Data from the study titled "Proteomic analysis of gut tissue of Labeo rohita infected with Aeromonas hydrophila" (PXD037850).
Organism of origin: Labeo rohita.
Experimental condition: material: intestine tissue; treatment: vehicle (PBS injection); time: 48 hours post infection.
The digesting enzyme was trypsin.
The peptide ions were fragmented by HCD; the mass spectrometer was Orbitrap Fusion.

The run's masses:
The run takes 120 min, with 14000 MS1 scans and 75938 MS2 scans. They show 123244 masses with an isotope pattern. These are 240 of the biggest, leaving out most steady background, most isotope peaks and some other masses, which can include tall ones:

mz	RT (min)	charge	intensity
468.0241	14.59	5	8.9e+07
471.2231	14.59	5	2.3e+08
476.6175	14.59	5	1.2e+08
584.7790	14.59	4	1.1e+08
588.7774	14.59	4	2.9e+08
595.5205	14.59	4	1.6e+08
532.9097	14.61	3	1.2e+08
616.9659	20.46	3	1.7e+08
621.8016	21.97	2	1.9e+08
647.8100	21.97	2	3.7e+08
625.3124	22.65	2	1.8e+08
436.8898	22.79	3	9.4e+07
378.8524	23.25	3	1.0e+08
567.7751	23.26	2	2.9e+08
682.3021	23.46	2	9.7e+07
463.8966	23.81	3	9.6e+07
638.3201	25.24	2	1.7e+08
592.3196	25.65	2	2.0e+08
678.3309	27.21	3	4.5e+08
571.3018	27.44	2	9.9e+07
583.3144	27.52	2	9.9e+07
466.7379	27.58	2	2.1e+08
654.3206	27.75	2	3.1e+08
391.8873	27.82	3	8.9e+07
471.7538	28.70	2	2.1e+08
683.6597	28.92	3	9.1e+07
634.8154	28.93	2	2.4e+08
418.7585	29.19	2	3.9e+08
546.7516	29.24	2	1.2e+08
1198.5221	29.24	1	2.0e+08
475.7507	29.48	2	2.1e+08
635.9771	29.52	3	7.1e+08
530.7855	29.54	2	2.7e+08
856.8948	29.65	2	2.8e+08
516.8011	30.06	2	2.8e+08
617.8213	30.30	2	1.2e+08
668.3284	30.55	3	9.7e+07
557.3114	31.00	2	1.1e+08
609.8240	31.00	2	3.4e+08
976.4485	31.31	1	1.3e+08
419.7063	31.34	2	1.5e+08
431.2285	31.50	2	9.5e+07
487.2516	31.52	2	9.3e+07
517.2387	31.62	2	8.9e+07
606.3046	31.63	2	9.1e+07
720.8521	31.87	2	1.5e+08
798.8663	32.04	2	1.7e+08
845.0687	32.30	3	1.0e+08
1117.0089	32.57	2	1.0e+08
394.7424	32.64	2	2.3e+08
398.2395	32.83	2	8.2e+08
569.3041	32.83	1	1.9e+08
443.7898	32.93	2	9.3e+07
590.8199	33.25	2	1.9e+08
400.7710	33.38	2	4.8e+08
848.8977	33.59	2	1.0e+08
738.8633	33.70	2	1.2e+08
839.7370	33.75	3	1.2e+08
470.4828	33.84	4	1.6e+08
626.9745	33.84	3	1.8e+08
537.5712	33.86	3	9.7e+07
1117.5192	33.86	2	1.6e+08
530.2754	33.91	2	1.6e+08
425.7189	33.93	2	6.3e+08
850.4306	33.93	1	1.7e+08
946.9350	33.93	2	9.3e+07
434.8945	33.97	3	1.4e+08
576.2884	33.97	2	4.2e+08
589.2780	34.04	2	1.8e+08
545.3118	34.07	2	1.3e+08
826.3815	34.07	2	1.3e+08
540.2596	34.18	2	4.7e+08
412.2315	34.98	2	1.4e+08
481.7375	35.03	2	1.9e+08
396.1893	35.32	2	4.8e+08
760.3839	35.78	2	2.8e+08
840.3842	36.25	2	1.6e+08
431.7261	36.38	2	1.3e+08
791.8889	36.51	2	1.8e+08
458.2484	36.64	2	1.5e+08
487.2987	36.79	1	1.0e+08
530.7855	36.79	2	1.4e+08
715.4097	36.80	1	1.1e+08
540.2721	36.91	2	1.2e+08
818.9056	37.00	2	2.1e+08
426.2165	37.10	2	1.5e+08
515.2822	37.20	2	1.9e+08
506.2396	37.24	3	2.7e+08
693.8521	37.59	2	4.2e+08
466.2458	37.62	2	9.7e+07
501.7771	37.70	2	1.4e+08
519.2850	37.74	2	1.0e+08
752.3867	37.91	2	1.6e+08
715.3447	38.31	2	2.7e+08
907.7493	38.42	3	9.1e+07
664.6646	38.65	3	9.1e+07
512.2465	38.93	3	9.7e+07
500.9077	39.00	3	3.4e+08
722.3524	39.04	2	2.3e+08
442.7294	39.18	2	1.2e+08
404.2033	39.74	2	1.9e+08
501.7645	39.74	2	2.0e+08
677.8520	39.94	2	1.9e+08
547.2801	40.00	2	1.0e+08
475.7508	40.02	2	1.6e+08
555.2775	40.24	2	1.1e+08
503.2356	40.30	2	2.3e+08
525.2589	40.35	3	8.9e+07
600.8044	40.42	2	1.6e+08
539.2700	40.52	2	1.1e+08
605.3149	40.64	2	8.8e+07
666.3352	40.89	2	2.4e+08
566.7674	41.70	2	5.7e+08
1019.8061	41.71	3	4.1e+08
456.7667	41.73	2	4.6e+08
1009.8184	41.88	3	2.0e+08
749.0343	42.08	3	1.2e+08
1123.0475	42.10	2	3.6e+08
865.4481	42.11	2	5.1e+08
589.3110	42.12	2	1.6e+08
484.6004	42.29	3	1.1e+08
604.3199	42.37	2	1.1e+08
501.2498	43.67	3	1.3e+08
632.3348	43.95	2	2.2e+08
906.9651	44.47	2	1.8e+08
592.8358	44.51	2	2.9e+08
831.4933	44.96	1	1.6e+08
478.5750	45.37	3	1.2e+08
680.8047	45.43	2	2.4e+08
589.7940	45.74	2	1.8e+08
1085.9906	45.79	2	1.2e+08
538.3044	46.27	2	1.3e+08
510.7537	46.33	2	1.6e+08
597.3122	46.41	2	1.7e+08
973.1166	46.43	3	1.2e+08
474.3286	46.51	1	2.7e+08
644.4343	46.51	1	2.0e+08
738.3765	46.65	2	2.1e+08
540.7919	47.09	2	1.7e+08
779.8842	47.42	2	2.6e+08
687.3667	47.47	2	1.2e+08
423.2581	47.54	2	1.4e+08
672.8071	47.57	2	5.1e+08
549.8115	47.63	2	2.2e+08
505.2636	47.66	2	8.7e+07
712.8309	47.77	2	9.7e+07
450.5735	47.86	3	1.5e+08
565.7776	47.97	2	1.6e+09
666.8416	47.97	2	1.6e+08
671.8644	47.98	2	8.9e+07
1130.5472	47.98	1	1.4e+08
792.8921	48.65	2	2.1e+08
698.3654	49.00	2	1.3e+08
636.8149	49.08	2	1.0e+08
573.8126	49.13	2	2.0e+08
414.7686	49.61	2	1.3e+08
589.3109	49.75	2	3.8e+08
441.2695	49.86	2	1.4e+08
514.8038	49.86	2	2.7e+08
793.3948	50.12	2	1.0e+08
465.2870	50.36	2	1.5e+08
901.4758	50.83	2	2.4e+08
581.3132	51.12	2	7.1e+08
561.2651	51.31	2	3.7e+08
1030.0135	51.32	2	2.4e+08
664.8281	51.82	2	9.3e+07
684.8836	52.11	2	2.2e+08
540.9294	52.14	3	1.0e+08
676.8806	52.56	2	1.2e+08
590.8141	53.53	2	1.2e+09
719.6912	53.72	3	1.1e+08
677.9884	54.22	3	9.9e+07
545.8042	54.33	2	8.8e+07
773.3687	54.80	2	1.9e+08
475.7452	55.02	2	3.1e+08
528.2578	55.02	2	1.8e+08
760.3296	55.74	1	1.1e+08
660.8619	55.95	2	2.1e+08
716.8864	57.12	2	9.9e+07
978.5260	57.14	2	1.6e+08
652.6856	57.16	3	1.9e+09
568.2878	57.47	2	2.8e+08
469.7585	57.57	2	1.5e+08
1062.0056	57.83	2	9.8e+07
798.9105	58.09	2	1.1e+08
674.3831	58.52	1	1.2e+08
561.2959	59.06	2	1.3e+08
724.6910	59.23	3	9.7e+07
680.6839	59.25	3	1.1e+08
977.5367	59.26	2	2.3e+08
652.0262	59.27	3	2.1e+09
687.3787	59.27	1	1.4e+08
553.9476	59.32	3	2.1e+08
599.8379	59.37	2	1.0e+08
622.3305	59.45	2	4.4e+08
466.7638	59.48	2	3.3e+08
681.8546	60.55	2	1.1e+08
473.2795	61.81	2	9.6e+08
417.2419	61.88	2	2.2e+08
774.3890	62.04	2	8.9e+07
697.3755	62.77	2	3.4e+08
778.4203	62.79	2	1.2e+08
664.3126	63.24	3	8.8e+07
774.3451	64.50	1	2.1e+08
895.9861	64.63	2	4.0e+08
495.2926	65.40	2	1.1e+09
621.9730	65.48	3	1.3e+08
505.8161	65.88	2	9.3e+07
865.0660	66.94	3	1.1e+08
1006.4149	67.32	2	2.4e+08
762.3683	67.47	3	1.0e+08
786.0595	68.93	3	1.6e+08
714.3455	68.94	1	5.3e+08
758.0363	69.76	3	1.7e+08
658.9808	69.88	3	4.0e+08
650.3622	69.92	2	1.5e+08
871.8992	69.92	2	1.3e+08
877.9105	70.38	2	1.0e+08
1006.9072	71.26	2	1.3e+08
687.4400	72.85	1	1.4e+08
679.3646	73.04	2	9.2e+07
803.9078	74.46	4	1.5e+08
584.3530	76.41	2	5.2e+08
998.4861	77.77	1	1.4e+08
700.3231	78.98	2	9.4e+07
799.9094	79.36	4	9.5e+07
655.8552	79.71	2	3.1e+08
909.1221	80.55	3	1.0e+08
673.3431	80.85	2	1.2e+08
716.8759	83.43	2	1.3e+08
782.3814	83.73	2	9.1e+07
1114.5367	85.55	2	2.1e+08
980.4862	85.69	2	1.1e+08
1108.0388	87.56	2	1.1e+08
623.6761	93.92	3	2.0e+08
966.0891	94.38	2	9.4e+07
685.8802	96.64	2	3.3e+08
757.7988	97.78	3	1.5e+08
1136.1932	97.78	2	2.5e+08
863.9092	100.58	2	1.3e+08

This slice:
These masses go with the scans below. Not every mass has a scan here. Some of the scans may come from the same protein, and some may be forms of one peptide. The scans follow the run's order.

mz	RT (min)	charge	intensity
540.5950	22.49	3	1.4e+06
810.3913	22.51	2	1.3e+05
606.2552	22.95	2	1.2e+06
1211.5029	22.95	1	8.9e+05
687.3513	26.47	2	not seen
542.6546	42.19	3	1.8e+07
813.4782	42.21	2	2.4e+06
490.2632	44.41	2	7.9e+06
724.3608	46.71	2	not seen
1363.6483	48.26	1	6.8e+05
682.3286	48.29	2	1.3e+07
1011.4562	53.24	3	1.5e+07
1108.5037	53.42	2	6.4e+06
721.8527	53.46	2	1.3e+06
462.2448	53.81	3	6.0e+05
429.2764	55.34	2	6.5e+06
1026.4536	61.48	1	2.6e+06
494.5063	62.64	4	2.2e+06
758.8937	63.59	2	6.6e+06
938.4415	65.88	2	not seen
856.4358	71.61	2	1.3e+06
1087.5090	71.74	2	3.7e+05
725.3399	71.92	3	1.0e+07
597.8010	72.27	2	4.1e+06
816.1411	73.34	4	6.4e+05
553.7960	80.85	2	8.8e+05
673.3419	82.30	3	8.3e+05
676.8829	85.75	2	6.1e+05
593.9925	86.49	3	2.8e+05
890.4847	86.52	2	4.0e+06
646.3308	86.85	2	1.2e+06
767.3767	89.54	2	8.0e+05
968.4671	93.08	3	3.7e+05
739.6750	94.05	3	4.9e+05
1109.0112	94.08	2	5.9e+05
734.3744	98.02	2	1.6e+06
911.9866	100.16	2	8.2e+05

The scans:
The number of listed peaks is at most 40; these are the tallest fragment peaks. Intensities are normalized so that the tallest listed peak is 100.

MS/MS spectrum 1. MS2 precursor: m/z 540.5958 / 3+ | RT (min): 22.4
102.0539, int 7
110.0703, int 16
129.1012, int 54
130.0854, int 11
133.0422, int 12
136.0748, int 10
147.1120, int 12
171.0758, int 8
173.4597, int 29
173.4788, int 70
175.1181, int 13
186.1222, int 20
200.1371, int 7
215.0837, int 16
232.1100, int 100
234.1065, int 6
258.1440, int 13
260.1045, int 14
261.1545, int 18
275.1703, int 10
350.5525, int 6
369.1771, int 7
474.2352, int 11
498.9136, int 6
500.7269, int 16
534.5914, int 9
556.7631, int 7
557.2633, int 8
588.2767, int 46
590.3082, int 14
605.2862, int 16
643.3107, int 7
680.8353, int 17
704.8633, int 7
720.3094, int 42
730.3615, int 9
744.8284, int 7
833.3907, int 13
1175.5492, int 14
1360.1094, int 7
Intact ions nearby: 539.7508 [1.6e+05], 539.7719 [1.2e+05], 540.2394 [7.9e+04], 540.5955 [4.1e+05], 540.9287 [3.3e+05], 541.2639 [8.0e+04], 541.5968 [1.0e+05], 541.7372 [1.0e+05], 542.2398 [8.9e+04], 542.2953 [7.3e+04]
Top hit: C[+57.0215]VGKPGSTLDNSEQK
Assignment confidence: 0.99
Peak assignments: {"102.0539": "immonium E", "129.1012": "y1-H2O", "130.0854": "y1-NH3", "133.0422": "a1", "147.1120": "y1", "186.1222": "int. GK", "232.1100": "a2", "258.1440": "y2-NH3", "260.1045": "b2", "275.1703": "y2", "534.5914": "parent-H2O 3+", "588.2767": "y11 2+", "605.2862": "y5", "643.3107": "y12-H2O 2+", "680.8353": "y13 2+", "720.3094": "y6", "730.3615": "y14 2+", "833.3907": "y7", "1175.5492": "y11"}

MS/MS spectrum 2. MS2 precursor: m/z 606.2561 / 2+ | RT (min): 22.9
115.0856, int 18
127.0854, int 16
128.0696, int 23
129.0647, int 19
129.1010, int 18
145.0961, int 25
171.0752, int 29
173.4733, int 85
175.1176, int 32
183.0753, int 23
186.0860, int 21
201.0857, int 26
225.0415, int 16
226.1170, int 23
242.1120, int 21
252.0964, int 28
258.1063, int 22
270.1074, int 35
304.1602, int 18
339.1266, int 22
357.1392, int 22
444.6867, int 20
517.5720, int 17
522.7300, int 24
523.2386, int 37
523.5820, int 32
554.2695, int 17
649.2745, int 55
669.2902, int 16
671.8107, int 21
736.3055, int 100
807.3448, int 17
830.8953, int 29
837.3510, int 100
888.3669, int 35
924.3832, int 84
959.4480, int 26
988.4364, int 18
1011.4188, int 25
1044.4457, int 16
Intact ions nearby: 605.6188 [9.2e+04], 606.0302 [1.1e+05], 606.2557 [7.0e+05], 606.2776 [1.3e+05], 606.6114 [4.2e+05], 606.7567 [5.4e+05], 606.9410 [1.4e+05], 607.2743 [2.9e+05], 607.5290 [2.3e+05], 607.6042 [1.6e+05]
Top hit: [+42.0106]-ASSSTSSEEER
Assignment confidence: 0.99
Peak assignments: {"175.1176": "y1", "183.0753": "b2-H2O", "201.0857": "b2", "270.1074": "b3-H2O", "304.1602": "y2", "357.1392": "b4-H2O", "649.2745": "y5", "736.3055": "y6", "837.3510": "y7", "924.3832": "y8", "1011.4188": "y9"}

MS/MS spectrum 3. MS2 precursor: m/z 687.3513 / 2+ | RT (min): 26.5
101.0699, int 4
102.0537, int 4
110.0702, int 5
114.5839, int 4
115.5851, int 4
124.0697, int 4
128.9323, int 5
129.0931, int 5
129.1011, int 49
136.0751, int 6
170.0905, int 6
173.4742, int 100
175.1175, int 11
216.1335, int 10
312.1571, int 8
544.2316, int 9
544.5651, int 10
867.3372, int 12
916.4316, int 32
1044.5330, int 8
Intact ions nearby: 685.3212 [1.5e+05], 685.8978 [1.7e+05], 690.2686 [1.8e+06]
Top hit: KSNKM[+15.9949]ITDQHR
Assignment confidence: 0.90
Peak assignments: {"101.0699": "immonium Q", "110.0702": "immonium H", "175.1175": "y1", "216.1335": "b2", "916.4316": "y7", "1044.5330": "y8"}

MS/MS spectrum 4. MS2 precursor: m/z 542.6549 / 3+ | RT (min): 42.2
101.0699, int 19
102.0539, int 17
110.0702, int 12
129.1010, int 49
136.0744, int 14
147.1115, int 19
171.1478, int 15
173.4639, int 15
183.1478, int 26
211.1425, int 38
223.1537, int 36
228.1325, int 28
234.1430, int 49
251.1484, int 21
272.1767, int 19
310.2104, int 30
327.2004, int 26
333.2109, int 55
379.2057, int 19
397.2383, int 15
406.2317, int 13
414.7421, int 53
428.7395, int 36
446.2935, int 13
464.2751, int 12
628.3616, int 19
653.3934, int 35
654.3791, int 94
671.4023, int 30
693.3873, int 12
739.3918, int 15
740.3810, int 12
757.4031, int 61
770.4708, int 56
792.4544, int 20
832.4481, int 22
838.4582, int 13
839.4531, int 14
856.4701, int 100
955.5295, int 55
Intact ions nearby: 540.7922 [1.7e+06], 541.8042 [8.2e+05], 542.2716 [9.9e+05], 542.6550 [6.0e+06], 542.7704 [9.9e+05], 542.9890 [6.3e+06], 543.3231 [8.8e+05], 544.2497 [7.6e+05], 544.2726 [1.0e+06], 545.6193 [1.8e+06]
Top hit: KKELEEVVQPIVSK
Assignment confidence: 0.99
Peak assignments: {"101.0699": "immonium Q", "102.0539": "immonium E", "129.1010": "b2 2+", "147.1115": "y1", "183.1478": "int. PI-CO", "211.1425": "int. PI", "228.1325": "int. VQ", "234.1430": "y2", "272.1767": "y5 2+", "310.2104": "int. PIV", "327.2004": "y6-H2O 2+", "333.2109": "y3", "379.2057": "b6 2+", "397.2383": "int. PIVS", "428.7395": "b7 2+", "446.2935": "y4", "628.3616": "b5", "653.3934": "y6-H2O", "654.3791": "y6-NH3", "671.4023": "y6", "739.3918": "b6-H2O", "740.3810": "b6-NH3", "757.4031": "b6", "770.4708": "y7", "838.4582": "b7-H2O", "856.4701": "b7", "955.5295": "b8"}

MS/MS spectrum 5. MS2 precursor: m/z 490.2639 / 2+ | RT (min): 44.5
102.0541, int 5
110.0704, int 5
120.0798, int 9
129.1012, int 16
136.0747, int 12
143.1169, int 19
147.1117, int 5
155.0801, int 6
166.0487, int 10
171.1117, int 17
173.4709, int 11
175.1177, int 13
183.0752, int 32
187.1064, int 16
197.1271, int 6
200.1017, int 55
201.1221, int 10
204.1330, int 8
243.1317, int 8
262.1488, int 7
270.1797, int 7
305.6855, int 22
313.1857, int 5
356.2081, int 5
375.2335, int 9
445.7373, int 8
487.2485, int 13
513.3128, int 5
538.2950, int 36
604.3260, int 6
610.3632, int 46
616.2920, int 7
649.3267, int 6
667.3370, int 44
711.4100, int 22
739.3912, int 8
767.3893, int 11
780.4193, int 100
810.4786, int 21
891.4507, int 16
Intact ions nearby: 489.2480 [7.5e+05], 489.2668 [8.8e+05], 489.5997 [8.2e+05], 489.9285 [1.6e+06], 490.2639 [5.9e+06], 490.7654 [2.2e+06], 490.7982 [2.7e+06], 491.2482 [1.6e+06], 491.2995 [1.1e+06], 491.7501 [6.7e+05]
Top hit: AQLEYLSR
Assignment confidence: 0.99
Peak assignments: {"102.0541": "immonium E", "136.0747": "immonium Y", "175.1177": "y1", "183.0752": "b2-NH3", "200.1017": "b2", "201.1221": "int. LS", "243.1317": "int. LE", "262.1488": "y2", "313.1857": "b3", "375.2335": "y3", "445.7373": "y7-H2O 2+", "538.2950": "y4", "649.3267": "y5-H2O", "667.3370": "y5", "780.4193": "y6", "891.4507": "y7-NH3"}

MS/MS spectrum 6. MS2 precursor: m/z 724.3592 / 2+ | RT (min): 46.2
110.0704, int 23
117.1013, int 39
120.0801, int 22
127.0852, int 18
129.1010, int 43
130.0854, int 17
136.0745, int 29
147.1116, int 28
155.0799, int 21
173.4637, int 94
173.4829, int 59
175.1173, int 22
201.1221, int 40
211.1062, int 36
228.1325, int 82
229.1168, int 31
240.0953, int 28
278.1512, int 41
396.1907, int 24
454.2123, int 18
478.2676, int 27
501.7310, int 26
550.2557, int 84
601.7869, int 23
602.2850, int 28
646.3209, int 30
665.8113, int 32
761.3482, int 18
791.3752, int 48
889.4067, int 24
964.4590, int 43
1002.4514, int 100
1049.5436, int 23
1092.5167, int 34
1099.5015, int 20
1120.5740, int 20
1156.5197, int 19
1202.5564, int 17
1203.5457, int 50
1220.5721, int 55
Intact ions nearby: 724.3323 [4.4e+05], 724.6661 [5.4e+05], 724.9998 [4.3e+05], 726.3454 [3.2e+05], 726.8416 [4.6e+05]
Top hit: VQQQEDELTVMK
Assignment confidence: 0.99
Peak assignments: {"129.1010": "y1-H2O", "130.0854": "y1-NH3", "147.1116": "y1", "211.1062": "b2-NH3", "228.1325": "b2", "278.1512": "y2", "478.2676": "y4", "601.7869": "y10-H2O 2+", "602.2850": "y10-H2O 2+ isotope", "665.8113": "y11-H2O 2+", "964.4590": "y8", "1092.5167": "y9", "1202.5564": "y10-H2O", "1203.5457": "y10-NH3", "1220.5721": "y10"}

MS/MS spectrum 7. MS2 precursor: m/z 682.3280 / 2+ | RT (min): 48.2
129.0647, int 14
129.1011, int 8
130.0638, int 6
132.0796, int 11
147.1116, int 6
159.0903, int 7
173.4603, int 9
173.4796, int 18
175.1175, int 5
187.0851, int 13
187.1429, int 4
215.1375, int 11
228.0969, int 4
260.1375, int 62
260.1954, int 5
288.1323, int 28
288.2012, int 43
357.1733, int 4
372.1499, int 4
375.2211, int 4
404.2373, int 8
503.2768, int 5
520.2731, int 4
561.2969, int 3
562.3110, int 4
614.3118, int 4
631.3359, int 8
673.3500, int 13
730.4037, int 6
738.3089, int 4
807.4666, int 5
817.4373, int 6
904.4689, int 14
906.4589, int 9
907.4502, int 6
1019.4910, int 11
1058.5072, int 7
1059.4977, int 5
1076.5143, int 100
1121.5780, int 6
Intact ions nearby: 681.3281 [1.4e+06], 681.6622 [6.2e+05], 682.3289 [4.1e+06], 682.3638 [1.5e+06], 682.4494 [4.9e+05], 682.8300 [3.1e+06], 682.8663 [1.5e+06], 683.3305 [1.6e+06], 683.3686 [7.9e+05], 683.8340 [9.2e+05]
Top hit: TWGDSSVQQDIK
Assignment confidence: 0.99
Peak assignments: {"129.1011": "y1-H2O", "147.1116": "y1", "159.0903": "immonium W", "260.1375": "a2", "260.1954": "y2", "288.1323": "b2", "357.1733": "int. QDI", "372.1499": "int. QQD", "375.2211": "y3", "503.2768": "y4", "614.3118": "y5-NH3", "631.3359": "y5", "730.4037": "y6", "817.4373": "y7", "904.4689": "y8", "1019.4910": "y9", "1058.5072": "y10-H2O", "1076.5143": "y10"}

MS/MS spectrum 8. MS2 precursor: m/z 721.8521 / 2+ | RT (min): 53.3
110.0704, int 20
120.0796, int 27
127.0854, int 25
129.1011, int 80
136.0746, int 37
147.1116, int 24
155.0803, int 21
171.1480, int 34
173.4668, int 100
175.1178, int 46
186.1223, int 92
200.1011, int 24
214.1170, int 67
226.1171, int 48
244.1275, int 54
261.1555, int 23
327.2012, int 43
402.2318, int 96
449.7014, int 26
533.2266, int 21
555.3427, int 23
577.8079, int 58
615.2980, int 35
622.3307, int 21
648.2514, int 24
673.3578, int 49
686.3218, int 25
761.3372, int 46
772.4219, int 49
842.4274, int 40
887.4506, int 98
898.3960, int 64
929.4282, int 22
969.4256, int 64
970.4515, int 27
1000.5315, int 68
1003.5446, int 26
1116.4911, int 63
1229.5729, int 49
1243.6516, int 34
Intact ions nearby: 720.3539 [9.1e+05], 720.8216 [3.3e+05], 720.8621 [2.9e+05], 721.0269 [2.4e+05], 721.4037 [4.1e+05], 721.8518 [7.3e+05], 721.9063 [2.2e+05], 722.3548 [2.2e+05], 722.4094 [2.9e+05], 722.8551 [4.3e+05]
Top hit: NVLFAHLDDNER
Assignment confidence: 0.99
Peak assignments: {"110.0704": "immonium H", "120.0796": "immonium F", "175.1178": "y1", "186.1223": "a2", "214.1170": "b2", "327.2012": "b3", "449.7014": "y7 2+", "533.2266": "y4", "615.2980": "y10 2+", "648.2514": "y5", "761.3372": "y6", "898.3960": "y7", "969.4256": "y8", "1116.4911": "y9", "1229.5729": "y10"}
Likely co-fragmented peptide: VVDKLDVGLDNVR, 2+, precursor 721.40. Ions: b5 555.3427, y6 673.3578, y7 772.4219, y8 887.4506, y9 1000.5315, y11 1243.6516

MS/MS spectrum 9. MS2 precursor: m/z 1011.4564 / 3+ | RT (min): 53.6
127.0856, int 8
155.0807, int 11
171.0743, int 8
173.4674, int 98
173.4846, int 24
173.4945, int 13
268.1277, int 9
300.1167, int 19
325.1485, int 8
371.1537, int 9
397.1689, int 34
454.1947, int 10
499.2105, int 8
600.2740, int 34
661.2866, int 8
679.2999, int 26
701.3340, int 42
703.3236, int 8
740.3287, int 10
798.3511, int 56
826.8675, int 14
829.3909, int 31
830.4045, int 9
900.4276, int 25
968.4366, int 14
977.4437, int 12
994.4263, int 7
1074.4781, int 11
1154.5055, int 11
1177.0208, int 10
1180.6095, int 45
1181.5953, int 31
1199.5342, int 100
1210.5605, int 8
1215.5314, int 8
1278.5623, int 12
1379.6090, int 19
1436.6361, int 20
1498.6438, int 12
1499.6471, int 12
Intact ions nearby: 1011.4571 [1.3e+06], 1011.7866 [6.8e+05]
Top hit: no confident match

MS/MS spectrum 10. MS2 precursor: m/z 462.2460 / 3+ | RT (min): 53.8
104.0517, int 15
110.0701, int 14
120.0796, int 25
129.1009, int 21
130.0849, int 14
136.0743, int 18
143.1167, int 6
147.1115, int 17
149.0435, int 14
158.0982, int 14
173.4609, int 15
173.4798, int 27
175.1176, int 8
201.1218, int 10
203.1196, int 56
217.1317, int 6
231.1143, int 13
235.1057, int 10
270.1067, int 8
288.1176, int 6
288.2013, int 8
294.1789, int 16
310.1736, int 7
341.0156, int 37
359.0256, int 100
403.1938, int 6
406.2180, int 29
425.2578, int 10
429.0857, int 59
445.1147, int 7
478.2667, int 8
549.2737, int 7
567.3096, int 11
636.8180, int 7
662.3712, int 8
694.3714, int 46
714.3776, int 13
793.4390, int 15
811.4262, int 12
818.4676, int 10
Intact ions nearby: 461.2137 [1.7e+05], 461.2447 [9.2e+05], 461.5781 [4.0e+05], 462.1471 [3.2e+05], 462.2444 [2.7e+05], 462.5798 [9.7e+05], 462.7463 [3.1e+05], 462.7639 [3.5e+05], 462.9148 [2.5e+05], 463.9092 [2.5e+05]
Top hit: LPAGTEDYIHIR
Assignment confidence: 0.60
Other candidates: MVIGRAFNAMFK 0.10
Peak assignments under the best match: {"110.0701": "immonium H", "136.0743": "immonium Y", "175.1176": "y1", "288.2013": "y2", "425.2578": "y3", "549.2737": "b10 2+"}

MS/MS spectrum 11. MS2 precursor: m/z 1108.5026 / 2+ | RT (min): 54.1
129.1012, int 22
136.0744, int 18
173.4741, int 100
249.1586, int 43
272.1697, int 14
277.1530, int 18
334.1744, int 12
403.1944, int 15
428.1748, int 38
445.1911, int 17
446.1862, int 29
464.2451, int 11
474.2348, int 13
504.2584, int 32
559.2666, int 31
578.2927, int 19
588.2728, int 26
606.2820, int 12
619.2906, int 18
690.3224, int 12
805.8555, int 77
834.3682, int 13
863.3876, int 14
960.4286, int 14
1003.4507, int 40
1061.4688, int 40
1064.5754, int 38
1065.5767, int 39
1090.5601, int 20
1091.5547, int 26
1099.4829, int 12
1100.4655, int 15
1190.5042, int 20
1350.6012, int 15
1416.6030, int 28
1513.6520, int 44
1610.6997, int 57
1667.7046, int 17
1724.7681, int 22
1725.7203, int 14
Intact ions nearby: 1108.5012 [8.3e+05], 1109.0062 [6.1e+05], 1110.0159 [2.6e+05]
Top hit: LYGSAGGPPPEEGGEQADKDEL
Assignment confidence: 0.99
Peak assignments: {"136.0744": "immonium Y", "249.1586": "a2", "277.1530": "b2", "334.1744": "b3", "403.1944": "b4-H2O", "474.2348": "b5-H2O", "504.2584": "y4", "578.2927": "a7", "588.2728": "b7-H2O", "606.2820": "b7", "619.2906": "y5", "690.3224": "y6", "805.8555": "y15 2+", "834.3682": "y16 2+", "1061.4688": "y10", "1099.4829": "parent-H2O 2+", "1190.5042": "y11", "1416.6030": "y13", "1513.6520": "y14", "1610.6997": "y15", "1667.7046": "y16", "1724.7681": "y17"}

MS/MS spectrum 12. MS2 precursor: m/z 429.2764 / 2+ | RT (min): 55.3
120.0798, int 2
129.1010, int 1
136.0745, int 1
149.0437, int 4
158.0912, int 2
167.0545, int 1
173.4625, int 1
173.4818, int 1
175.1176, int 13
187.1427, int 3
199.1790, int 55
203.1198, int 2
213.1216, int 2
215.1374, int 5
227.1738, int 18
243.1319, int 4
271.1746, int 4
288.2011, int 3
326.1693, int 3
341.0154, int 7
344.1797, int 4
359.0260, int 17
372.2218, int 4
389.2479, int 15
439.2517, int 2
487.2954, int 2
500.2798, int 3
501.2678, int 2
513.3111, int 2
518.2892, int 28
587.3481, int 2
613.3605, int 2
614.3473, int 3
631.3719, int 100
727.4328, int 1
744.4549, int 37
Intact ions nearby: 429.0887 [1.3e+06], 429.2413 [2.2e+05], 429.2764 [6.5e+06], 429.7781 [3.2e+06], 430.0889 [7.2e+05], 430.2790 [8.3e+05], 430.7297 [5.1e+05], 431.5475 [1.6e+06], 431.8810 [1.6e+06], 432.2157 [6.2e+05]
Top hit: ILLETIR
Assignment confidence: 0.99
Peak assignments: {"158.0912": "y1-NH3", "175.1176": "y1", "187.1427": "int. TI-CO", "199.1790": "a2", "215.1374": "int. TI", "227.1738": "b2", "243.1319": "int. LE", "271.1746": "y2-NH3", "288.2011": "y2", "326.1693": "int. LET-H2O", "344.1797": "int. LET", "372.2218": "y3-NH3", "389.2479": "y3", "500.2798": "y4-H2O", "501.2678": "y4-NH3", "518.2892": "y4", "613.3605": "y5-H2O", "614.3473": "y5-NH3", "631.3719": "y5", "727.4328": "y6-NH3", "744.4549": "y6"}

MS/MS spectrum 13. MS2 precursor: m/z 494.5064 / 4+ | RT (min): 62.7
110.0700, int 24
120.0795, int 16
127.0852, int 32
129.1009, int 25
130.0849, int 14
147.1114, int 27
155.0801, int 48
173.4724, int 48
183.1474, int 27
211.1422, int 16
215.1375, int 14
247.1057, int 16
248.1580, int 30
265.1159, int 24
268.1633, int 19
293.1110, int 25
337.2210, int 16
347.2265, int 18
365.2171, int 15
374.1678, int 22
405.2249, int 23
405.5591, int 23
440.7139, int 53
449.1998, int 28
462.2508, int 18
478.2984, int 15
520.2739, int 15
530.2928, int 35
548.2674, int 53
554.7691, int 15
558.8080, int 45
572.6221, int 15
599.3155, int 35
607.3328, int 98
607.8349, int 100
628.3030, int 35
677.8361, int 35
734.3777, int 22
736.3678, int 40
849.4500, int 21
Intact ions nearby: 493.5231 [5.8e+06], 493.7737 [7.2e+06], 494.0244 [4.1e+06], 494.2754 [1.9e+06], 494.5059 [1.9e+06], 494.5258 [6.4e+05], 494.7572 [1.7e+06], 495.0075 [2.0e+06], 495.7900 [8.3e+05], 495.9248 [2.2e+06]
Top hit: LEQHLVFLDDRDYGVR
Assignment confidence: 0.90
Peak assignments: {"110.0700": "immonium H", "120.0795": "immonium F", "215.1375": "a2", "440.7139": "y7 2+", "554.7691": "y9 2+", "628.3030": "y10 2+", "677.8361": "y11 2+", "734.3777": "y12 2+", "849.4500": "b7-H2O"}
Likely co-fragmented peptide: EYVVGPLPGPLLHHDVTK, 4+, precursor 493.52. Ions: y1 147.1114, y2 248.1580, b2 293.1110, y3 347.2265, y4 462.2508, b5 548.2674, y6 736.3678

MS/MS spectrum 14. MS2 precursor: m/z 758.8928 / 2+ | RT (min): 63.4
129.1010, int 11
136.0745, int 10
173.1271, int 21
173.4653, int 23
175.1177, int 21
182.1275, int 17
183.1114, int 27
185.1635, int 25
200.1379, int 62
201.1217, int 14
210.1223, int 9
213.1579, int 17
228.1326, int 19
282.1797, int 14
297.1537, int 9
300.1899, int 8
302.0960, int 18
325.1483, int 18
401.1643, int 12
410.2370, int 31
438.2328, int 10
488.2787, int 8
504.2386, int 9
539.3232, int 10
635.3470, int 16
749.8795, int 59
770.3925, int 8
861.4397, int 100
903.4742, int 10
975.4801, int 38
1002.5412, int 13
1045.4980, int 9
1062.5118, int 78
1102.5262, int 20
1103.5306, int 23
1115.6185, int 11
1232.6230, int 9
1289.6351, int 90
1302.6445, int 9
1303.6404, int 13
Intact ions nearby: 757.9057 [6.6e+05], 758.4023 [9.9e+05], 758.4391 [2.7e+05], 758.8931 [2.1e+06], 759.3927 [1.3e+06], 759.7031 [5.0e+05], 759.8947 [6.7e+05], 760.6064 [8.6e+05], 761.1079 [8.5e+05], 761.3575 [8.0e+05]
Top hit: QVGGISNPEFALER
Assignment confidence: 0.99
Peak assignments: {"173.1271": "int. IS-CO", "175.1177": "y1", "183.1114": "int. IS-H2O", "200.1379": "a2", "201.1217": "int. IS", "210.1223": "b2-H2O", "228.1326": "b2", "325.1483": "b4-NH3", "438.2328": "b5-NH3", "488.2787": "y4", "635.3470": "y5", "749.8795": "parent-H2O 2+", "861.4397": "y7", "975.4801": "y8", "1062.5118": "y9", "1232.6230": "y11", "1289.6351": "y12"}
Likely co-fragmented peptide: LVSIGAEEIVDGNAK, 2+, precursor 757.91. Ions: b2 213.1579, b3 300.1899, y5 504.2386, y11 1102.5262, y13 1302.6445

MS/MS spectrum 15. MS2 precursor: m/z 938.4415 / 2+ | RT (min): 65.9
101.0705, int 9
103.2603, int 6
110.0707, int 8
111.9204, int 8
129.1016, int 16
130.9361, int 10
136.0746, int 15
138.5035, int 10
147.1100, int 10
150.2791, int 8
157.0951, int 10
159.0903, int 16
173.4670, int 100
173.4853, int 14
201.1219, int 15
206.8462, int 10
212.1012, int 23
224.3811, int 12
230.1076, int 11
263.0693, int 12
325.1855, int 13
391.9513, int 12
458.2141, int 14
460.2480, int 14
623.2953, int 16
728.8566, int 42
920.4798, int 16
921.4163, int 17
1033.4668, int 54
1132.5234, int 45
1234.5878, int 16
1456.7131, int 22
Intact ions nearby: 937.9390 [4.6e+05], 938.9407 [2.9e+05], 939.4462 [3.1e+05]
Top hit: not identified

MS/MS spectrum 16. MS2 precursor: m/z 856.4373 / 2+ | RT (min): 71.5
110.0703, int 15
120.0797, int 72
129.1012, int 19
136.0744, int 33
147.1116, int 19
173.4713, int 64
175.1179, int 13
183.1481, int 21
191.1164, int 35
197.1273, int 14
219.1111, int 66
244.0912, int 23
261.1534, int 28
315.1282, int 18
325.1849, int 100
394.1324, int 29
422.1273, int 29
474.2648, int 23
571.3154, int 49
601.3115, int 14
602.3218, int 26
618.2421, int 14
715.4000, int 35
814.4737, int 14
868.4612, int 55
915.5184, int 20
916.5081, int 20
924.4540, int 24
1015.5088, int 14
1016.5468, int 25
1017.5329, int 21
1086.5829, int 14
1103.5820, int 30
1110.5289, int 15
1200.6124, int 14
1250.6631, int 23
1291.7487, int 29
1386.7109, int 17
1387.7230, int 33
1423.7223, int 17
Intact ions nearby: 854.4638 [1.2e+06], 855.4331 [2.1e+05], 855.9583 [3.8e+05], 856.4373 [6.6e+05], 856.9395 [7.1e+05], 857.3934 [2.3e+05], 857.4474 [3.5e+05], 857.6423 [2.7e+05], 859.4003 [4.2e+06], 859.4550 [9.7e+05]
Top hit: FAAGDFSTTVIQNVNK
Assignment confidence: 0.99
Peak assignments: {"120.0797": "immonium F", "129.1012": "y1-H2O", "147.1116": "y1", "191.1164": "a2", "219.1111": "b2", "244.0912": "int. AGD", "261.1534": "y2", "315.1282": "int. AAGD", "474.2648": "y4", "602.3218": "y5", "715.4000": "y6", "814.4737": "y7", "915.5184": "y8", "1110.5289": "b11", "1250.6631": "y11"}

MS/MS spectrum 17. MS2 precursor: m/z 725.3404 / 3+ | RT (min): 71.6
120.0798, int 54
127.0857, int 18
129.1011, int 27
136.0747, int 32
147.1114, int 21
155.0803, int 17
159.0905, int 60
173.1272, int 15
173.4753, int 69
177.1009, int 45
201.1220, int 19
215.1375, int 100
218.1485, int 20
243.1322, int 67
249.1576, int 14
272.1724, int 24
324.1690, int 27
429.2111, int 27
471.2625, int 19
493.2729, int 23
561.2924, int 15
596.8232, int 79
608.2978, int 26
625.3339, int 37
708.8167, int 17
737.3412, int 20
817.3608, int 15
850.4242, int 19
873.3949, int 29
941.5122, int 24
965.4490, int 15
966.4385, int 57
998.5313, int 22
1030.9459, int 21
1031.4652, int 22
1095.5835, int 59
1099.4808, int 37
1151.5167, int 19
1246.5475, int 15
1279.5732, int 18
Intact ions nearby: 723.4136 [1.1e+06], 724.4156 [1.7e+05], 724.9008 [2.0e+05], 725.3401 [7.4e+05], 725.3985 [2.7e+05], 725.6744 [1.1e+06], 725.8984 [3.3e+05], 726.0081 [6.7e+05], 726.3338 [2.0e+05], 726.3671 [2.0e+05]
Top hit: IEWLESHQDADLEDFQAK
Assignment confidence: 0.99
Peak assignments: {"120.0798": "immonium F", "129.1011": "y1-H2O", "147.1114": "y1", "159.0905": "immonium W", "201.1220": "y2-NH3", "215.1375": "a2", "218.1485": "y2", "243.1322": "b2", "429.2111": "b3", "493.2729": "y4", "608.2978": "y5", "708.8167": "y12 2+", "737.3412": "y6", "850.4242": "y7", "873.3949": "y15 2+", "965.4490": "y8", "966.4385": "y16 2+", "1030.9459": "y17 2+", "1151.5167": "y10", "1279.5732": "y11"}

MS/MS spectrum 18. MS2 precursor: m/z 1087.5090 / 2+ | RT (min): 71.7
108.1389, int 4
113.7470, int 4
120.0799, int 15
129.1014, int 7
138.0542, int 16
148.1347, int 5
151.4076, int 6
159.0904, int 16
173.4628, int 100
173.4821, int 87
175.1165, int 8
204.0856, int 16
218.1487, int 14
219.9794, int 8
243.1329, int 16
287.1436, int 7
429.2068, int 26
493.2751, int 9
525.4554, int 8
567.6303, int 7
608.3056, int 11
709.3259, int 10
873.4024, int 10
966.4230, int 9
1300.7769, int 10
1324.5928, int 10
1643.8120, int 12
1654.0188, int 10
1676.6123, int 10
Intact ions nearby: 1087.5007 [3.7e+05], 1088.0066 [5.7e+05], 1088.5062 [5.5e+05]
Same neutral mass as scan 17, in a different charge state and at about the same time. Shared peaks include scan 17's b2, b3, y2, y4, y5, y15 2+ and y16 2+.
Top hit: IEWLESHQDADLEDFQAK
Assignment confidence: 0.90
Peak assignments: {"120.0799": "immonium F", "129.1014": "y1-H2O", "159.0904": "immonium W", "218.1487": "y2", "243.1329": "b2", "429.2068": "b3", "493.2751": "y4", "608.3056": "y5", "873.4024": "y15 2+", "966.4230": "y16 2+", "1324.5928": "b11"}

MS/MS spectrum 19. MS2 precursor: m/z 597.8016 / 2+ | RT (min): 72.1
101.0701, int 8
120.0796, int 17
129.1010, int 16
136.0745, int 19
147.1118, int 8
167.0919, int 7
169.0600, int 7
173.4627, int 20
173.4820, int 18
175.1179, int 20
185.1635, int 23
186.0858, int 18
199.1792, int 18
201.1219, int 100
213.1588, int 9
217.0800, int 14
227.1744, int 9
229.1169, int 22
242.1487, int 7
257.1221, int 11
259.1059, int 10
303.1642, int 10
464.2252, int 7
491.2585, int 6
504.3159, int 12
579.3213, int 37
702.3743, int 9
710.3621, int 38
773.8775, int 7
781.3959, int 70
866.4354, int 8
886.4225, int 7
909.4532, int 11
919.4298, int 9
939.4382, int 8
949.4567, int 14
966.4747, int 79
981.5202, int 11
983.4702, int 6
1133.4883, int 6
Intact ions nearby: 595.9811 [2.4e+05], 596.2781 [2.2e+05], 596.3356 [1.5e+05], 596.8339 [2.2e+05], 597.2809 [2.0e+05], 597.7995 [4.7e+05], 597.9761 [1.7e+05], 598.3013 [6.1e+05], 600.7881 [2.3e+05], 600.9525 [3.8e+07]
Top hit: DIGQAMSFVAR
Assignment confidence: 0.99
Peak assignments: {"101.0701": "immonium Q", "120.0796": "immonium F", "175.1179": "y1", "186.0858": "int. GQ", "201.1219": "a2", "229.1169": "b2", "257.1221": "int. GQA", "579.3213": "y5", "710.3621": "y6", "781.3959": "y7", "909.4532": "y8", "966.4747": "y9"}

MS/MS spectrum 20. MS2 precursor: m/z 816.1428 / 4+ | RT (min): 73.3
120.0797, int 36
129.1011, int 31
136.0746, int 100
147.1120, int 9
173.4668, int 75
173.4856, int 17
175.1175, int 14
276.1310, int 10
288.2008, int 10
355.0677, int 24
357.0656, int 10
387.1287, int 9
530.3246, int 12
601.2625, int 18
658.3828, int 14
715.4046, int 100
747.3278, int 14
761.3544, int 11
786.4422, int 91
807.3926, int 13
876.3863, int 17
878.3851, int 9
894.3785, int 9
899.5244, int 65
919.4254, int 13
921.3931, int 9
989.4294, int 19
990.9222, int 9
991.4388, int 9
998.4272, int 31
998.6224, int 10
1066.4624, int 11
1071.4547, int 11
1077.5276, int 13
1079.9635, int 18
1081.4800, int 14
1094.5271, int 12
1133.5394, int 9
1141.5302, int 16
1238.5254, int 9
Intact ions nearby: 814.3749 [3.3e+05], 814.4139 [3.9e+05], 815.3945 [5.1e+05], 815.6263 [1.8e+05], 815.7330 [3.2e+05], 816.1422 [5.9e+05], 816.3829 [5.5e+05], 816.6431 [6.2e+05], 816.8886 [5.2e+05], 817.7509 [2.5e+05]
Top hit: no confident match

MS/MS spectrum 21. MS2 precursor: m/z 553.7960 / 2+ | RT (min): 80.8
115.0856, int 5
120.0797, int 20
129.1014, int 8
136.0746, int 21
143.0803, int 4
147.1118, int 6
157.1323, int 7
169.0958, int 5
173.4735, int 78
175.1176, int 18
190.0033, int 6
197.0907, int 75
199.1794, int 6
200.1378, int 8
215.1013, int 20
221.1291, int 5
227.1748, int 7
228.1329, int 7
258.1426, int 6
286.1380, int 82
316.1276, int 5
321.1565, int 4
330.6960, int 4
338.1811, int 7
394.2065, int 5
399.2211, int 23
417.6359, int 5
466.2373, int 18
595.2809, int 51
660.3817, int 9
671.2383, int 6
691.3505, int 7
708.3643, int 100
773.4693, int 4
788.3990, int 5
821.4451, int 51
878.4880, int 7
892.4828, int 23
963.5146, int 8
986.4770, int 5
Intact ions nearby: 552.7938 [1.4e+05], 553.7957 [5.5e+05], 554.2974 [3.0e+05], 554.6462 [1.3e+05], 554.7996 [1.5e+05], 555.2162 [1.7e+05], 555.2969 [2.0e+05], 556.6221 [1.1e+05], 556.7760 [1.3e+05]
Top hit: [+42.0106]-TAALLEQYR
Assignment confidence: 0.99
Peak assignments: {"115.0856": "int. AA-CO", "136.0746": "immonium Y", "143.0803": "int. AA", "175.1176": "y1", "197.0907": "b2-H2O", "199.1794": "int. LL-CO", "215.1013": "b2", "227.1748": "int. LL", "258.1426": "a3", "286.1380": "b3", "321.1565": "y2-NH3", "338.1811": "y2", "399.2211": "b4", "466.2373": "y3", "595.2809": "y4", "708.3643": "y5", "821.4451": "y6", "892.4828": "y7", "963.5146": "y8"}

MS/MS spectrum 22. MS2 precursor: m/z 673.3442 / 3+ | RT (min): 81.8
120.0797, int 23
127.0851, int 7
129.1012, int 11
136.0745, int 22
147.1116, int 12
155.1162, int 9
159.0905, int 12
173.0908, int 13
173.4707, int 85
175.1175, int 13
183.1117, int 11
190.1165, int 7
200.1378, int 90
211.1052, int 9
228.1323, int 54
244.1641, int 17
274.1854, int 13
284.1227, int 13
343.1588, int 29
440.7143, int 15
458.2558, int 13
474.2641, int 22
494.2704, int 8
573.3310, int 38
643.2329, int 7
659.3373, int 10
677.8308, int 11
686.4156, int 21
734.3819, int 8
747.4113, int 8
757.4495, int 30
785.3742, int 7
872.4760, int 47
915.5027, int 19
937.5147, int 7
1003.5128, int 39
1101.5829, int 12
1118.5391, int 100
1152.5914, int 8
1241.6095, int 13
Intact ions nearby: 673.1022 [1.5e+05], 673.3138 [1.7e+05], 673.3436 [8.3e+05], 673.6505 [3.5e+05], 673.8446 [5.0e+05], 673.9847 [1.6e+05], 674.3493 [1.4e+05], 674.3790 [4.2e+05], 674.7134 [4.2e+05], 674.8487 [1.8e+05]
Top hit: [+43.0058]-LEQHLVFLDDRDYGVR
Assignment confidence: 0.35
Peak assignments: {"120.0797": "immonium F", "129.1012": "a1", "136.0745": "immonium Y", "175.1175": "y1", "274.1854": "y2", "440.7143": "y7 2+", "494.2704": "y4", "677.8308": "y11 2+", "734.3819": "y12 2+"}

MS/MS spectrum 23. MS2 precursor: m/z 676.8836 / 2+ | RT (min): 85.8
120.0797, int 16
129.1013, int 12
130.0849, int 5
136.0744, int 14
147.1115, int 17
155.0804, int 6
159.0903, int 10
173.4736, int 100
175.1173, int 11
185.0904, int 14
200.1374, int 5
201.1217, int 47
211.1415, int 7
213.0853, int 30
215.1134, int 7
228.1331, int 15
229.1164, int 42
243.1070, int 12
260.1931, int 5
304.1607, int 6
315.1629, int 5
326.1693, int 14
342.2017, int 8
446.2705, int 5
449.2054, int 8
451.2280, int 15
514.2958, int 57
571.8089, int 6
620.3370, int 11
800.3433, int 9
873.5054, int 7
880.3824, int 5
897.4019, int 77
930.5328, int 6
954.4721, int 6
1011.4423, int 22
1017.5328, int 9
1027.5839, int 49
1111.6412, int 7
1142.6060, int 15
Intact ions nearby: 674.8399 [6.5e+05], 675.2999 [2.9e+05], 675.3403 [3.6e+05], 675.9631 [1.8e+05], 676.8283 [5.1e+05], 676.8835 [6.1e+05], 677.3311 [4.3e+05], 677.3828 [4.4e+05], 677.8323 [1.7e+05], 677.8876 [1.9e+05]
Top hit: IPDPGSINLWLK
Assignment confidence: 0.99
Peak assignments: {"129.1013": "y1-H2O", "130.0849": "y1-NH3", "147.1115": "y1", "159.0903": "immonium W", "211.1415": "b2", "260.1931": "y2", "315.1629": "int. SIN", "326.1693": "b3", "446.2705": "y3", "514.2958": "y9 2+", "571.8089": "y10 2+", "620.3370": "y11 2+", "873.5054": "y7", "930.5328": "y8", "1027.5839": "y9", "1142.6060": "y10"}

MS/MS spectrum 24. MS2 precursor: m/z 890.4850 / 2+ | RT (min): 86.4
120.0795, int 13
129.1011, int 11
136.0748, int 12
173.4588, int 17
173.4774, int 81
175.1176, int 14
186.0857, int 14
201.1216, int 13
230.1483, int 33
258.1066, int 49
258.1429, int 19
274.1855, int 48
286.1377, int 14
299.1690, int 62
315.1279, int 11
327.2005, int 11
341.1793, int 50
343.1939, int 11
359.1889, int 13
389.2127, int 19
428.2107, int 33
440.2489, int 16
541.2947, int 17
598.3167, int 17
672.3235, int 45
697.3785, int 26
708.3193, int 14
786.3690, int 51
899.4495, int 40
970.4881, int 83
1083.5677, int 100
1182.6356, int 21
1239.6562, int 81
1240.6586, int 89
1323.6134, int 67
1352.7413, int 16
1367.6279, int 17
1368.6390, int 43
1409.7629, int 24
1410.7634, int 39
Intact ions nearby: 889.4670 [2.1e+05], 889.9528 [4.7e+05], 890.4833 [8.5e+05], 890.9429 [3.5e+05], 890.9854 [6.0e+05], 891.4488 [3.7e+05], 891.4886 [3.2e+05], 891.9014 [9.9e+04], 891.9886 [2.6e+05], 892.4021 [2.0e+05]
Top hit: AADIGLGVIALNPADDVR
Assignment confidence: 0.99
Peak assignments: {"175.1176": "y1", "258.1066": "b3", "274.1855": "y2", "286.1377": "int. DIG", "299.1690": "int. ALN", "327.2005": "int. GLGV", "389.2127": "y3", "428.2107": "b5", "541.2947": "b6", "598.3167": "b7", "672.3235": "y6", "697.3785": "b8", "786.3690": "y7", "899.4495": "y8", "970.4881": "y9", "1083.5677": "y10", "1182.6356": "y11", "1239.6562": "y12", "1240.6586": "y12 isotope", "1352.7413": "y13", "1409.7629": "y14", "1410.7634": "y14 isotope"}

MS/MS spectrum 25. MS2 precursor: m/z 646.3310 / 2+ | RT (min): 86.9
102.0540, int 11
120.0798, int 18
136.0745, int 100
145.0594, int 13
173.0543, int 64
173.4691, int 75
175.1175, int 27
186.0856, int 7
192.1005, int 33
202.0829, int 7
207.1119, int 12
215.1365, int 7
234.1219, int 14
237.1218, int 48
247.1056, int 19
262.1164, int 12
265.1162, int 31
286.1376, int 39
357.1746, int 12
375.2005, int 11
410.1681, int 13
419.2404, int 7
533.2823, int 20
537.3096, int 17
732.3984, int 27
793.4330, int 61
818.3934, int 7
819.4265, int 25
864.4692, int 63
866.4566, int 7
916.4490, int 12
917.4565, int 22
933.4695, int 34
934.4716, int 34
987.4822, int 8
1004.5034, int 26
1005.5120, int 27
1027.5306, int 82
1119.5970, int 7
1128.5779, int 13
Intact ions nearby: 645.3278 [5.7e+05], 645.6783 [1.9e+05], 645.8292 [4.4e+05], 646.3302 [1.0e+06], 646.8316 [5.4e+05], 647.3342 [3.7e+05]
Top hit: YTYAFLNMLR
Assignment confidence: 0.99
Peak assignments: {"120.0798": "immonium F", "136.0745": "immonium Y", "175.1175": "y1", "237.1218": "a2", "247.1056": "b2-H2O", "265.1162": "b2", "375.2005": "int. FLN", "410.1681": "b3-H2O", "419.2404": "y3", "533.2823": "y4", "793.4330": "y6", "864.4692": "y7", "1027.5306": "y8", "1128.5779": "y9"}

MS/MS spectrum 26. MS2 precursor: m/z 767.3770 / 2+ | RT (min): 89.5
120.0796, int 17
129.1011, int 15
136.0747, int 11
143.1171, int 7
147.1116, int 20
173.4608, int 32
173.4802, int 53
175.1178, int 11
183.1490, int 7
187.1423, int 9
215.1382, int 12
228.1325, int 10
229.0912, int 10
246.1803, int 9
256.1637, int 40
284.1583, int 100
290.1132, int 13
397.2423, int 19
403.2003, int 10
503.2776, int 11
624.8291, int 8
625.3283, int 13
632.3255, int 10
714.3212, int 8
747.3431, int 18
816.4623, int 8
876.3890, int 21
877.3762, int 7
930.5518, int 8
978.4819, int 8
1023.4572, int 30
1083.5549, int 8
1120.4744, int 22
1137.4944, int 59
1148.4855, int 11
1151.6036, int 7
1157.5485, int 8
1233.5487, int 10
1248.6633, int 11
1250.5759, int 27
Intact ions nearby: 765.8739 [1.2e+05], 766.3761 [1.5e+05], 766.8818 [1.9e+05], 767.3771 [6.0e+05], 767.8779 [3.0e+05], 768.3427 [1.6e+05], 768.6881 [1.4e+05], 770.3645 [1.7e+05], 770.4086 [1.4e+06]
Top hit: [+42.0106]-AGLINFEDEQEVK
Assignment confidence: 0.99
Peak assignments: {"120.0796": "immonium F", "129.1011": "y1-H2O", "147.1116": "y1", "228.1325": "int. IN", "246.1803": "y2", "256.1637": "a3", "284.1583": "b3", "397.2423": "b4", "503.2776": "y4", "632.3255": "y5", "747.3431": "y6", "876.3890": "y7", "1023.4572": "y8", "1120.4744": "y9-NH3", "1137.4944": "y9", "1233.5487": "y10-NH3", "1250.5759": "y10"}

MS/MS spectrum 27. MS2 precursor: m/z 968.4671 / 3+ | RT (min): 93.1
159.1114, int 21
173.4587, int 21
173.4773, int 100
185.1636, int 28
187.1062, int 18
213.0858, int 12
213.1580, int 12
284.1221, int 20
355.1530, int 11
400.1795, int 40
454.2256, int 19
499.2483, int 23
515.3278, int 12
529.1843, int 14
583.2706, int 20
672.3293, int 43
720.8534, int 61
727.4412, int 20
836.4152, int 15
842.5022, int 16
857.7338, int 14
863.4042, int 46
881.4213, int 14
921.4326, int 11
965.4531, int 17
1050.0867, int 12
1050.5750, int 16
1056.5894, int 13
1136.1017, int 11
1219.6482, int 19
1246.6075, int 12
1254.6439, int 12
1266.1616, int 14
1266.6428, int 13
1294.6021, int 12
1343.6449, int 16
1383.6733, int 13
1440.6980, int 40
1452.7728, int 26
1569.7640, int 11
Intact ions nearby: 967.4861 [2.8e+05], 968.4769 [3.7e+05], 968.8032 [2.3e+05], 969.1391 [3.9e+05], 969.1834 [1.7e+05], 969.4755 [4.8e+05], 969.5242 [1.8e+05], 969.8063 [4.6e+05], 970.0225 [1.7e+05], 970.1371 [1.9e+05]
Top hit: DVQGVPDAVPEGAVEPPPLDTAWAESTR
Assignment confidence: 0.90
Peak assignments: {"187.1062": "a2", "284.1221": "int. PDA", "400.1795": "b4", "454.2256": "int. PEGAV", "499.2483": "b5", "583.2706": "int. PEGAVE", "672.3293": "y12 2+", "720.8534": "y13 2+", "863.4042": "b9-H2O", "881.4213": "b9", "921.4326": "y8", "1246.6075": "y11", "1343.6449": "y12", "1440.6980": "y13", "1569.7640": "y14"}

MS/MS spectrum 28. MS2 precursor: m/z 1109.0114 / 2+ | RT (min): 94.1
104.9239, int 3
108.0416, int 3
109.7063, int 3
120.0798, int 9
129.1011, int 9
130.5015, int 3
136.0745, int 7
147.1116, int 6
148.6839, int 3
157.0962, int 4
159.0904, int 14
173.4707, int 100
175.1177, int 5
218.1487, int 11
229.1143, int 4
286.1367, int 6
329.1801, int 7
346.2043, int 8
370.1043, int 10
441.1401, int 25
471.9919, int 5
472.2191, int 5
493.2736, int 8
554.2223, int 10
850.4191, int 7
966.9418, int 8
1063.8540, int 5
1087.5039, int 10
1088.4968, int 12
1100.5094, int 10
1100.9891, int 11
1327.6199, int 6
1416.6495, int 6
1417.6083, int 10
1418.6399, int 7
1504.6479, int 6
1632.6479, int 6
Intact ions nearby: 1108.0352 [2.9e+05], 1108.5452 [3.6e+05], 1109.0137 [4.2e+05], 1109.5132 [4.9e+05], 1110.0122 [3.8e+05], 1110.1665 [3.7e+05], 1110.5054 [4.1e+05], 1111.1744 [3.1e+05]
Compared with scan 18, this peptide measures about 43.00 Da heavier. Recurring here: scan 18's y2 and y4. Shifted by that mass: scan 18's b2 to 286.1367, b3 to 472.2191.
Top hit: [+43.0058]-IEWLESHQDADLEDFQAK
Assignment confidence: 0.90
Peak assignments: {"120.0798": "immonium F", "129.1011": "a1", "147.1116": "y1", "157.0962": "b1", "159.0904": "immonium W", "218.1487": "y2", "286.1367": "b2", "329.1801": "y3-NH3", "346.2043": "y3", "472.2191": "b3", "493.2736": "y4", "850.4191": "y7", "1100.5094": "parent-NH3 2+", "1416.6495": "y12"}

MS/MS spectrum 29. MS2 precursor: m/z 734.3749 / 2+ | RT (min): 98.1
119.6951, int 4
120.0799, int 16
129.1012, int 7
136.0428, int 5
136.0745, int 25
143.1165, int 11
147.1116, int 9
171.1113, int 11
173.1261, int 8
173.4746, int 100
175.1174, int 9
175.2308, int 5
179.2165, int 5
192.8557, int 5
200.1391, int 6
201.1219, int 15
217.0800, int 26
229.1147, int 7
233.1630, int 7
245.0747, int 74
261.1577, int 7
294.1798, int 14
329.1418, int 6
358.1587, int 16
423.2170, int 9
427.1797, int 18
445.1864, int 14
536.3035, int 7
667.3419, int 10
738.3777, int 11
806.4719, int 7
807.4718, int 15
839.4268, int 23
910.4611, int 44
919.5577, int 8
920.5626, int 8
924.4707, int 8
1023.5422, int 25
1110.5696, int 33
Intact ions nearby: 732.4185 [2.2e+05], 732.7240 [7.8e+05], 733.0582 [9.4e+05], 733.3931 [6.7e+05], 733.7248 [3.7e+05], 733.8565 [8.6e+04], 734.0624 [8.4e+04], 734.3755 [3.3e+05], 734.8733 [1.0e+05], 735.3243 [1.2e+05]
Top hit: DELSLATAMLEFK
Assignment confidence: 0.99
Peak assignments: {"120.0799": "immonium F", "129.1012": "y1-H2O", "147.1116": "y1", "173.1261": "int. LS-CO", "201.1219": "int. LS", "217.0800": "a2", "245.0747": "b2", "294.1798": "y2", "358.1587": "b3", "423.2170": "y3", "427.1797": "b4-H2O", "445.1864": "b4", "536.3035": "y4", "667.3419": "y5", "738.3777": "y6", "839.4268": "y7", "910.4611": "y8", "1023.5422": "y9", "1110.5696": "y10"}

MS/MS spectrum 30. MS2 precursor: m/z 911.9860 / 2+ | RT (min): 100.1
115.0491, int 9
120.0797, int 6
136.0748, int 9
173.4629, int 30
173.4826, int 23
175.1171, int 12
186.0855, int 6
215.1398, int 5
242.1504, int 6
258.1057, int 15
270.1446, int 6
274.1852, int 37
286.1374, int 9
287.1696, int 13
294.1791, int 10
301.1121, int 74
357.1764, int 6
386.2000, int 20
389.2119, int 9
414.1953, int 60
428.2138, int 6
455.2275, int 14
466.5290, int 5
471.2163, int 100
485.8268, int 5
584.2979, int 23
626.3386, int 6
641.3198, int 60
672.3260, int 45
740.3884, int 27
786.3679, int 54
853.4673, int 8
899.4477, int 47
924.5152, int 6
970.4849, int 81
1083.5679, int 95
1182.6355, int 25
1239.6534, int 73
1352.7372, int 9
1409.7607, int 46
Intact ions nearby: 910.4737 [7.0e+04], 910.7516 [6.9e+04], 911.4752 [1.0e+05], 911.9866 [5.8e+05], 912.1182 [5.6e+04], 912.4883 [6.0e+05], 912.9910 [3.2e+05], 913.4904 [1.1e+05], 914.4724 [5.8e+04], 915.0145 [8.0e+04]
Relative to scan 24, the neutral mass is about 43.00 Da heavier. Shared peaks include that scan's y7, y8, y9, y10, y11, y12, y13 and y14. Moved by the same mass: that scan's b3 to 301.1121, b5 to 471.2163, b6 to 584.2979, b7 to 641.3198, b8 to 740.3884.
Top hit: [+43.0058]-AADIGLGVIALNPADDVR
Assignment confidence: 0.90
Peak assignments: {"115.0491": "b1", "175.1171": "y1", "186.0855": "b2", "274.1852": "y2", "286.1374": "int. DIG", "301.1121": "b3", "357.1764": "int. ADIG", "386.2000": "a4", "389.2119": "y3", "414.1953": "b4", "471.2163": "b5", "584.2979": "b6", "641.3198": "b7", "672.3260": "y6", "740.3884": "b8", "786.3679": "y7", "853.4673": "b9", "899.4477": "y8", "924.5152": "b10", "970.4849": "y9", "1083.5679": "y10", "1182.6355": "y11", "1239.6534": "y12", "1352.7372": "y13", "1409.7607": "y14"}

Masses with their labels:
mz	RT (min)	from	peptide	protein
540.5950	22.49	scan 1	C[+57.0215]VGKPGSTLDNSEQK	Mitochondrial import inner membrane translocase subunit (A0ABQ8LIP4)
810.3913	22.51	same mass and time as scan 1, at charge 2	C[+57.0215]VGKPGSTLDNSEQK	Mitochondrial import inner membrane translocase subunit (A0ABQ8LIP4)
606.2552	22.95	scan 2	[+42.0106]-ASSSTSSEEER	Rho-related GTP-binding protein RhoG (A0A498NIJ4)
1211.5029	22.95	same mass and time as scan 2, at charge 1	[+42.0106]-ASSSTSSEEER	Rho-related GTP-binding protein RhoG (A0A498NIJ4)
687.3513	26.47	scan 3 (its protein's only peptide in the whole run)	KSNKM[+15.9949]ITDQHR	Interferon-induced very large GTPase 1 (A0ABQ8L453) (rests on one peptide)
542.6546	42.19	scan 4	KKELEEVVQPIVSK	Endoplasmic reticulum chaperone BIP (A0A498NRR8)
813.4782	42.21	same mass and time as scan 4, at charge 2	KKELEEVVQPIVSK	Endoplasmic reticulum chaperone BIP (A0A498NRR8)
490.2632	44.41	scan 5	AQLEYLSR	Collagen alpha-6(VI) chain-like protein (A0A498LQS3)
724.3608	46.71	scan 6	VQQQEDELTVMK	Echinoderm microtubule-associated-like 4 isoform X2 (A0A498MSR7)
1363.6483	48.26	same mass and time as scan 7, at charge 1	TWGDSSVQQDIK	Endoplasmic reticulum chaperone BIP (A0A498NRR8)
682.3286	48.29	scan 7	TWGDSSVQQDIK	Endoplasmic reticulum chaperone BIP (A0A498NRR8)
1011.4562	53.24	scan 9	unassigned	-
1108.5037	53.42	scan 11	LYGSAGGPPPEEGGEQADKDEL	Endoplasmic reticulum chaperone BIP (A0A498NRR8)
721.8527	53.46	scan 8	NVLFAHLDDNER	Rho-related GTP-binding protein RhoG (A0A498NIJ4)
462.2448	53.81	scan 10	LPAGTEDYIHIR (uncertain)	Eukaryotic translation initiation factor 1B (A0A498NS67), if the peptide is right
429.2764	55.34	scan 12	ILLETIR	Collagen alpha-6(VI) chain-like protein (A0A498LQS3)
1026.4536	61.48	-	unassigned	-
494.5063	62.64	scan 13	LEQHLVFLDDRDYGVR	Collagen alpha-6(VI) chain-like protein (A0A498LQS3)
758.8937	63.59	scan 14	QVGGISNPEFALER	Collagen alpha-6(VI) chain-like protein (A0A498LQS3)
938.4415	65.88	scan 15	unassigned	-
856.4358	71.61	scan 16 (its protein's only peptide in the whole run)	FAAGDFSTTVIQNVNK	V-type proton ATPase subunit D (A0A498NK38) (rests on one peptide)
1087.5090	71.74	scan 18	IEWLESHQDADLEDFQAK	Endoplasmic reticulum chaperone BIP (A0A498NRR8)
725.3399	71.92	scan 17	IEWLESHQDADLEDFQAK	Endoplasmic reticulum chaperone BIP (A0A498NRR8)
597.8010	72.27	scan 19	DIGQAMSFVAR	Collagen alpha-6(VI) chain-like protein (A0A498LQS3)
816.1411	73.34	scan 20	unassigned	-
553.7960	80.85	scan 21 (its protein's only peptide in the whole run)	[+42.0106]-TAALLEQYR	N-acylglucosamine 2-epimerase (A0ABQ8MEY5) (rests on one peptide)
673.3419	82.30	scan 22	[+43.0058]-LEQHLVFLDDRDYGVR (only a guess)	Collagen alpha-6(VI) chain-like protein (A0A498LQS3), if the peptide is right
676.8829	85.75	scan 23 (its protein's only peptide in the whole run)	IPDPGSINLWLK	Oxaloacetate tautomerase FAHD1, mitochondrial (A0A498MF21) (rests on one peptide)
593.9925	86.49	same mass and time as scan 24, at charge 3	AADIGLGVIALNPADDVR	Collagen alpha-6(VI) chain-like protein (A0A498LQS3)
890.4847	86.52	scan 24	AADIGLGVIALNPADDVR	Collagen alpha-6(VI) chain-like protein (A0A498LQS3)
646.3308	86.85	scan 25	YTYAFLNMLR	Collagen alpha-6(VI) chain-like protein (A0A498LQS3)
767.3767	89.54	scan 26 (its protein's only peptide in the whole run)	[+42.0106]-AGLINFEDEQEVK	Cytochrome c oxidase assembly factor 7 (A0A498MND7) (rests on one peptide)
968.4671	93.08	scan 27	DVQGVPDAVPEGAVEPPPLDTAWAESTR	Rho-related GTP-binding protein RhoG (A0A498NIJ4)
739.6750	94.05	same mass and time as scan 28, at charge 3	[+43.0058]-IEWLESHQDADLEDFQAK	Endoplasmic reticulum chaperone BIP (A0A498NRR8)
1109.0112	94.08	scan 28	[+43.0058]-IEWLESHQDADLEDFQAK	Endoplasmic reticulum chaperone BIP (A0A498NRR8)
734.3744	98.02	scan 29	DELSLATAMLEFK	Collagen alpha-6(VI) chain-like protein (A0A498LQS3)
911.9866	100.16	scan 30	[+43.0058]-AADIGLGVIALNPADDVR	Collagen alpha-6(VI) chain-like protein (A0A498LQS3)

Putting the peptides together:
- Scans 2, 8 and 27: 3 peptides of Rho-related GTP-binding protein RhoG (ROHU_015839, A0A498NIJ4). These scans cover residues 2-12, 133-144 and 589-616 of its 920 residues.
- Scans 4, 7, 11, 17, 18 and 28: 4 peptides of Endoplasmic reticulum chaperone BIP (ROHU_015074, A0A498NRR8). These scans cover residues 100-111 and 600-653 of its 653 residues.
- Scans 5, 12, 13, 14, 19, 24, 25, 29 and 30: 8 peptides of Collagen alpha-6(VI) chain-like protein (ROHU_035255, A0A498LQS3). These scans cover residues 2089-2095, 2107-2117, 2143-2173, 2309-2322, 2353-2360 and 2391-2416 of its 2637 residues. Scan 22 may belong here too.